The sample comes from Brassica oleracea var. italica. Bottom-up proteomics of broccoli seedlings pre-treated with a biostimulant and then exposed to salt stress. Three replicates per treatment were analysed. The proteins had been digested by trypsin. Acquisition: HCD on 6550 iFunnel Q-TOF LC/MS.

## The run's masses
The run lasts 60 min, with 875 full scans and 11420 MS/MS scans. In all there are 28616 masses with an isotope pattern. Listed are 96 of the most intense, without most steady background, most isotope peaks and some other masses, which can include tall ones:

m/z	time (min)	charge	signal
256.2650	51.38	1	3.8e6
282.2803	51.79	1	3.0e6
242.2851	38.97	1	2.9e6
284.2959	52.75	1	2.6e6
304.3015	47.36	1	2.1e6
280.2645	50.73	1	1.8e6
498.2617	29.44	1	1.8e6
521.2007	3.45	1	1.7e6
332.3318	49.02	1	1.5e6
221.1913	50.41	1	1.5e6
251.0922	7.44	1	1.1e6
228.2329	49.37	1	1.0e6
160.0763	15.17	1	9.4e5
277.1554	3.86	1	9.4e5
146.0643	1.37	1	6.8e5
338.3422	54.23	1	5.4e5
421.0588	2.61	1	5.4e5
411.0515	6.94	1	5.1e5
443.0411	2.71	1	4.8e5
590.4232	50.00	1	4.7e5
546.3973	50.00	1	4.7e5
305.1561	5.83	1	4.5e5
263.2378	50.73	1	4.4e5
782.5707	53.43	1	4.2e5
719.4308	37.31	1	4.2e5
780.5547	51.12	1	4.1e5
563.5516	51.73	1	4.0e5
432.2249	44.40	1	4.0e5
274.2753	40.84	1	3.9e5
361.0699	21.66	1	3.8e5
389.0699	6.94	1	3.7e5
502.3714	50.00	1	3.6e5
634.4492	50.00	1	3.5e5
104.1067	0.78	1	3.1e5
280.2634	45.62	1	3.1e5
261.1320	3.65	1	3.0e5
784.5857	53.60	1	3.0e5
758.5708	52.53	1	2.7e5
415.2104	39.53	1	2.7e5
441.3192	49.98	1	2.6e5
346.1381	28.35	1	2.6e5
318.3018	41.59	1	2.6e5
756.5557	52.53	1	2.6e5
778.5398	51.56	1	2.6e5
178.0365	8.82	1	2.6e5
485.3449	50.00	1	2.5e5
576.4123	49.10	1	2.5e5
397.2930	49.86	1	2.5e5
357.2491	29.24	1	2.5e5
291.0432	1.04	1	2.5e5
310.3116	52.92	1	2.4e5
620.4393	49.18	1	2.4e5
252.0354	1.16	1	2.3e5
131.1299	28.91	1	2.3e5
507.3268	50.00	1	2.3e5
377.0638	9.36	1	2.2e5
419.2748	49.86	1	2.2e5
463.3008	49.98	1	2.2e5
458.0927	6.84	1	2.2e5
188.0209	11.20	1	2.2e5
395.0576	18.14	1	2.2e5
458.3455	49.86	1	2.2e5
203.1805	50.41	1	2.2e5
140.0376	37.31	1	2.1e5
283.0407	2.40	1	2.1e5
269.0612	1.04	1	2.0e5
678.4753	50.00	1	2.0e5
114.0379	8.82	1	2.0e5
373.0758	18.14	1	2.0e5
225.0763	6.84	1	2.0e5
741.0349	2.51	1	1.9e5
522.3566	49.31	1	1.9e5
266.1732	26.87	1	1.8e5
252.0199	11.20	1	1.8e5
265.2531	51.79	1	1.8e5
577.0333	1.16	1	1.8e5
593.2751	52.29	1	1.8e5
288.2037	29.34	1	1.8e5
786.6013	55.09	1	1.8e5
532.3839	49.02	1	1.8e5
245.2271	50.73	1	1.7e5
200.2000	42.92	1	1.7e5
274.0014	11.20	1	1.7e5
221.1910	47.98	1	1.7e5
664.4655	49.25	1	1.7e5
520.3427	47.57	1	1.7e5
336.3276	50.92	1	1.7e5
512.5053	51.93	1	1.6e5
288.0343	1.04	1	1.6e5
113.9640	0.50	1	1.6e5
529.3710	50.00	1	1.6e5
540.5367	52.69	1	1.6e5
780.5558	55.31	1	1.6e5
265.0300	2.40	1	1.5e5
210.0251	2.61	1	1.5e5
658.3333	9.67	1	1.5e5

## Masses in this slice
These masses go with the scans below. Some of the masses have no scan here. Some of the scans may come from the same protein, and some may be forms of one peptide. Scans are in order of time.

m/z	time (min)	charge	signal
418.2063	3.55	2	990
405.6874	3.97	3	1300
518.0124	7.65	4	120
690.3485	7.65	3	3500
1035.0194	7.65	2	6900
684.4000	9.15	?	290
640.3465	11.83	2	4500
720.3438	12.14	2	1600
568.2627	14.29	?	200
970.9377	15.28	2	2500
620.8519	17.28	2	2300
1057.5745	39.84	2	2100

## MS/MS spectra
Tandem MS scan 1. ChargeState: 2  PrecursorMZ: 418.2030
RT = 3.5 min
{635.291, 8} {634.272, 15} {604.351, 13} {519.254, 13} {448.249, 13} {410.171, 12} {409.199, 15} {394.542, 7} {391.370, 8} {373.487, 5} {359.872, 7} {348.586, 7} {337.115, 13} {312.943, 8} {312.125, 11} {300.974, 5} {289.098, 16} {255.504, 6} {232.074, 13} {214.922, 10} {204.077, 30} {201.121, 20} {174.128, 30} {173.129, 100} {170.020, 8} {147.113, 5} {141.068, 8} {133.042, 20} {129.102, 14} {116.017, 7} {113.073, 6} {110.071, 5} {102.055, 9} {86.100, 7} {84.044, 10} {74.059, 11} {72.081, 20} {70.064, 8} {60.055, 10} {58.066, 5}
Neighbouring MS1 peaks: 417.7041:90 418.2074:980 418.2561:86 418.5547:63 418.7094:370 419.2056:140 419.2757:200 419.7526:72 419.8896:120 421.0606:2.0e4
Call: C(+57.02)AGVSVSR, probability 0.85
From: 11S globulin (BOLC1T01059H, A0A3P6F8X0)
Fragment ions: a2 204.077, a1 133.042, immonium V 72.081, b3 289.098, p-18^2+ 409.199, b2 232.074, y6 604.351, y4 448.249

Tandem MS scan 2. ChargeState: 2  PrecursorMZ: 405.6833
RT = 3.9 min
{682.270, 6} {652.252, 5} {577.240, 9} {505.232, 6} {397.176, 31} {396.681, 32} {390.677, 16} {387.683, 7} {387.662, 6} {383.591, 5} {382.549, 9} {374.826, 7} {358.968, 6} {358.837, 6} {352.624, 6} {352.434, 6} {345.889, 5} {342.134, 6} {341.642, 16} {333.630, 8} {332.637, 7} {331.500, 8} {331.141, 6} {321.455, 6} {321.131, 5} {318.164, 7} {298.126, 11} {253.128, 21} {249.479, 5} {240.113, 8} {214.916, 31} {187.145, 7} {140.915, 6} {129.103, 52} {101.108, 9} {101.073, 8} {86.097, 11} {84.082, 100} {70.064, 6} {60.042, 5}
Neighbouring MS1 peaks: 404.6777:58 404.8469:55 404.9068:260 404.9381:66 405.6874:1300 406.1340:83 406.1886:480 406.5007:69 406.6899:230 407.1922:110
Call: unassigned

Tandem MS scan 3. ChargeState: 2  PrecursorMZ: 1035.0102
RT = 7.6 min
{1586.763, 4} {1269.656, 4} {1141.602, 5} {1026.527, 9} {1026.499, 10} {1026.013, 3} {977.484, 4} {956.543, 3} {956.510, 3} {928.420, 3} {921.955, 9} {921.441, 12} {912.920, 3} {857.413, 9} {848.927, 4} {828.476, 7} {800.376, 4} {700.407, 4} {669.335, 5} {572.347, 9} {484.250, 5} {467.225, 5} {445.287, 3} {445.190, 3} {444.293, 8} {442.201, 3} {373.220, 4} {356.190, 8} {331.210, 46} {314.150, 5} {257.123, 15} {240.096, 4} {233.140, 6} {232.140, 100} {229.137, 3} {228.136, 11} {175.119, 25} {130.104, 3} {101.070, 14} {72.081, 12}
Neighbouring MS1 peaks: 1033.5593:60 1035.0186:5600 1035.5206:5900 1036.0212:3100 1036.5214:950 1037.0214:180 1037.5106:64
Call: VQQQGQMQGQQQQQIVGR, probability 0.99
From: Bifunctional inhibitor/plant lipid transfer protein/seed storage helical domain-containing protein (BOLC1T02262H, A0A3P6EWZ9)
Fragment ions: y2 232.140, y3 331.210, y1 175.119, internal QQ 257.123, immonium Q 101.070, immonium V 72.081, y16^2+ 921.441, b2 228.136, p-17^2+ 1026.499, y5 572.347, y15^2+ 857.413, b3 356.190, y4 444.293, y7 828.476, b4 484.250, b4-17 467.225, b6 669.335, y10 1141.602, y15-17^2+ 848.927, y11 1269.656, y6 700.407, b7 800.376, p-18^2+ 1026.013, internal QQQG 442.201, b8 928.420, y8 956.543

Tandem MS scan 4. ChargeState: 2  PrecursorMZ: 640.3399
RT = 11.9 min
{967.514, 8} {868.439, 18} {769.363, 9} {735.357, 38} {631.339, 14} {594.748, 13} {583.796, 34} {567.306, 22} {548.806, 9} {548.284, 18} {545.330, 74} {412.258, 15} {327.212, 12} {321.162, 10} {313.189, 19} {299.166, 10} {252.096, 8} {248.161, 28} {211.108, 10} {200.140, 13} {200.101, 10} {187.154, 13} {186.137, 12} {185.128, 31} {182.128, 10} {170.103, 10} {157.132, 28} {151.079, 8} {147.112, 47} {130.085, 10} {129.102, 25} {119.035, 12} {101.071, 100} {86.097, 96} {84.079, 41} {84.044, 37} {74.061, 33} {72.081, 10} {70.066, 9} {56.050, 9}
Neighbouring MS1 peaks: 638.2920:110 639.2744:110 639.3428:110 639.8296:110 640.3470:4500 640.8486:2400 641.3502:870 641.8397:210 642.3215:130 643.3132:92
Call: LAQVVSDPSLTK, carrying a sodium ion in place of a proton (+21.982 Da) at an undetermined site, probability 0.90
From: NADPH-protochlorophyllide oxidoreductase (BOLC1T02306H, A0A3P6EXS9)
Fragment ions: immonium Q 101.071, immonium L/I 86.097, y5 545.330, y1 147.112, b7 735.357, immonium Q-17 84.044, y11^2+ 583.796, immonium T 74.061, b2 185.128, a2 157.132, y2 248.161, y1-18 129.102, b3 313.189, y8 868.439, y10^2+ 548.284, b4 412.258, p-18^2+ 631.339, y1-17 130.085, immonium V 72.081, y7 769.363, immonium P 70.066, y9 967.514

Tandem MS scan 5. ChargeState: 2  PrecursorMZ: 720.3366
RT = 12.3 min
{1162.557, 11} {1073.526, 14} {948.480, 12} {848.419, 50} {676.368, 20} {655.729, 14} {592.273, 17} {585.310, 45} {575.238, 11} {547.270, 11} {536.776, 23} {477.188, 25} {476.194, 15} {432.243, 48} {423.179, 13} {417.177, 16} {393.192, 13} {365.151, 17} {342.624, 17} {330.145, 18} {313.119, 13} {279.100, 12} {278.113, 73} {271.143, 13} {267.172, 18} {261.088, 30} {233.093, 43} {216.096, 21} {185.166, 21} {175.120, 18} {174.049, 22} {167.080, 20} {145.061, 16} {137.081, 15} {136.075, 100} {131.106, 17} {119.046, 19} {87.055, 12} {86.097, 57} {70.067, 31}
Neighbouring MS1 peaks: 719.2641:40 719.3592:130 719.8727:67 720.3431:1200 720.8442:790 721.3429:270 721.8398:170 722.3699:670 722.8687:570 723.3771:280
Call: YNSGAVPGFDPSTK, probability 0.90
From: Malate synthase (BOLC2T06123H, A0A3P6CRC6)
Fragment ions: immonium Y 136.075, b2 278.113, y8 848.419, y4 432.243, immonium P 70.067, b2-17 261.088, internal SGA 216.096, b3 365.151, b6 592.273, internal SG 145.061, internal PGFD 417.177, immonium Y isotope 137.081, immonium N 87.055, b6-17 575.238, y5 547.270, y12 1162.557

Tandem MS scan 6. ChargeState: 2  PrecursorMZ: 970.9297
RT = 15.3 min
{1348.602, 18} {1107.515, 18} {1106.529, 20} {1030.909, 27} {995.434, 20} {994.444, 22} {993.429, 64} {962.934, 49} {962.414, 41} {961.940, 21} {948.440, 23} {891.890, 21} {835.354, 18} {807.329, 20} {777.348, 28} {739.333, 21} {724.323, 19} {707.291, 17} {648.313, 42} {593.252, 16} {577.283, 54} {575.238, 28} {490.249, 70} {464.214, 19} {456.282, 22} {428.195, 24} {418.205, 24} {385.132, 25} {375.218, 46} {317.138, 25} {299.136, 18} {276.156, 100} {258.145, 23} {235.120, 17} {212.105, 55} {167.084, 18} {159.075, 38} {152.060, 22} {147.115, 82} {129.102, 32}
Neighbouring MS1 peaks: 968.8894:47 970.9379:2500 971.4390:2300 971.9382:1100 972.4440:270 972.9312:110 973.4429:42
Call: ASASFENQLSEEASDVEK, probability 0.99
From: NADPH-protochlorophyllide oxidoreductase (BOLC1T02306H, A0A3P6EXS9)
Fragment ions: y2 276.156, y1 147.115, y4 490.249, y9 993.429, b3-18 212.105, y5 577.283, y3 375.218, y6 648.313, p-17^2+ 962.414, b2 159.075, y1-18 129.102, b6-18 575.238, y7 777.348, b4 317.138, b9 948.440, y2-18 258.145, p-18^2+ 961.940, y16^2+ 891.890, y13^2+ 739.333, y10 1106.529, b5 464.214, y12 1348.602, b8 835.354, b4-18 299.136, b7 707.291, b6 593.252

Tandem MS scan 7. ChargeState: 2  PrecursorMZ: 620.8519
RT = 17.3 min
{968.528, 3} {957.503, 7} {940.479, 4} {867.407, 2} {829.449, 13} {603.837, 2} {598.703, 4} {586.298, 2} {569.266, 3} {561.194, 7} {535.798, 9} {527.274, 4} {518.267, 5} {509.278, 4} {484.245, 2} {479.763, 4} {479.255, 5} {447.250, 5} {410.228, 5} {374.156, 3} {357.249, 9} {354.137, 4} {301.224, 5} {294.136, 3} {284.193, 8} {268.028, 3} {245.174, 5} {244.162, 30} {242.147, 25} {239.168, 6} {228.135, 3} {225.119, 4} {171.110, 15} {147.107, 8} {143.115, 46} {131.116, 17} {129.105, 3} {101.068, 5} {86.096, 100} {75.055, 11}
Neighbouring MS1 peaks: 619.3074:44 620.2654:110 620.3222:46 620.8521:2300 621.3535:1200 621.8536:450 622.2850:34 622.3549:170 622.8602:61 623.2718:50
Call: GILQGNAMVLPK, probability 0.90
From: 11S globulin (BOLC1T01059H, A0A3P6F8X0)
Fragment ions: immonium L/I 86.096, a2 143.115, y2 244.162, internal LQ 242.147, b2 171.110, y8 829.449, y10^2+ 535.798, b3 284.193, y9 957.503, immonium Q 101.068, y9^2+ 479.255, y9-17 940.479

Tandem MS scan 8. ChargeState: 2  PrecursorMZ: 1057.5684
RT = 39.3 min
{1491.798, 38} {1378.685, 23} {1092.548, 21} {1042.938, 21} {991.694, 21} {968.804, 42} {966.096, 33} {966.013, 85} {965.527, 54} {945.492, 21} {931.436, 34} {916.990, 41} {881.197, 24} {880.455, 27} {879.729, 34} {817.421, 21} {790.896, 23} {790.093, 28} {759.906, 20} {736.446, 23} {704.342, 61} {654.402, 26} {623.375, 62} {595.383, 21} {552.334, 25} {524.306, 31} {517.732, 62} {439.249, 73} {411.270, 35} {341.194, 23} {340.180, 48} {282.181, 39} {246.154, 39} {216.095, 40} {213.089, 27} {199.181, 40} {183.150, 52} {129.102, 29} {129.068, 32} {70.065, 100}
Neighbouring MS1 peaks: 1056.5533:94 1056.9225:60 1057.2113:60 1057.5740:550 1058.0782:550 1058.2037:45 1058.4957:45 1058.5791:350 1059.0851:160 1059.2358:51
Call: ALPLEVLTNAFQISLEEAR, probability 0.90
From: 11S globulin (BOLC1T01059H, A0A3P6F8X0)
Fragment ions: immonium P 70.065, b6 623.375, y17^2+ 965.527, y16^2+ 916.990, y2 246.154, b3 282.181, y13 1491.798, b5 524.306, internal PLEVL 552.334, b7 736.446, y12 1378.685, y9 1092.548, a6 595.383, y8 945.492

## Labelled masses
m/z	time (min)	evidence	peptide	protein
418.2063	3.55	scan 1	C(+57.02)AGVSVSR	11S globulin (A0A3P6F8X0)
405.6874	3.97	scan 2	no label	-
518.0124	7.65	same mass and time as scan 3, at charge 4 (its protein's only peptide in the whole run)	VQQQGQMQGQQQQQIVGR	Bifunctional inhibitor/plant lipid transfer protein/seed storage helical domain-containing protein (A0A3P6EWZ9) (rests on one peptide)
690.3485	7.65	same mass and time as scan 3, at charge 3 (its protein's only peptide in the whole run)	VQQQGQMQGQQQQQIVGR	Bifunctional inhibitor/plant lipid transfer protein/seed storage helical domain-containing protein (A0A3P6EWZ9) (rests on one peptide)
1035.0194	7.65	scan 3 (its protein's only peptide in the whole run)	VQQQGQMQGQQQQQIVGR	Bifunctional inhibitor/plant lipid transfer protein/seed storage helical domain-containing protein (A0A3P6EWZ9) (rests on one peptide)
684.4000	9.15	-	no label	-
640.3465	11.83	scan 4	LAQVVSDPSLTK + a sodium ion in place of a proton (+21.982 Da) (site open)	NADPH-protochlorophyllide oxidoreductase (A0A3P6EXS9)
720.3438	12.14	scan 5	YNSGAVPGFDPSTK	Malate synthase (A0A3P6CRC6)
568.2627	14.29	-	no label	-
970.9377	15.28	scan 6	ASASFENQLSEEASDVEK	NADPH-protochlorophyllide oxidoreductase (A0A3P6EXS9)
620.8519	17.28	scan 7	GILQGNAMVLPK	11S globulin (A0A3P6F8X0)
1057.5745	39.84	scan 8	ALPLEVLTNAFQISLEEAR	11S globulin (A0A3P6F8X0)

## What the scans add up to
- Scans 1, 7 and 8: 3 peptides of 11S globulin (BOLC1T01059H, A0A3P6F8X0). These scans cover residues 70-77, 352-363 and 444-462 of its 490 residues.
- Scans 4 and 6: 2 peptides of NADPH-protochlorophyllide oxidoreductase (BOLC1T02306H, A0A3P6EXS9). These scans cover residues 344-355 and 365-382 of its 397 residues.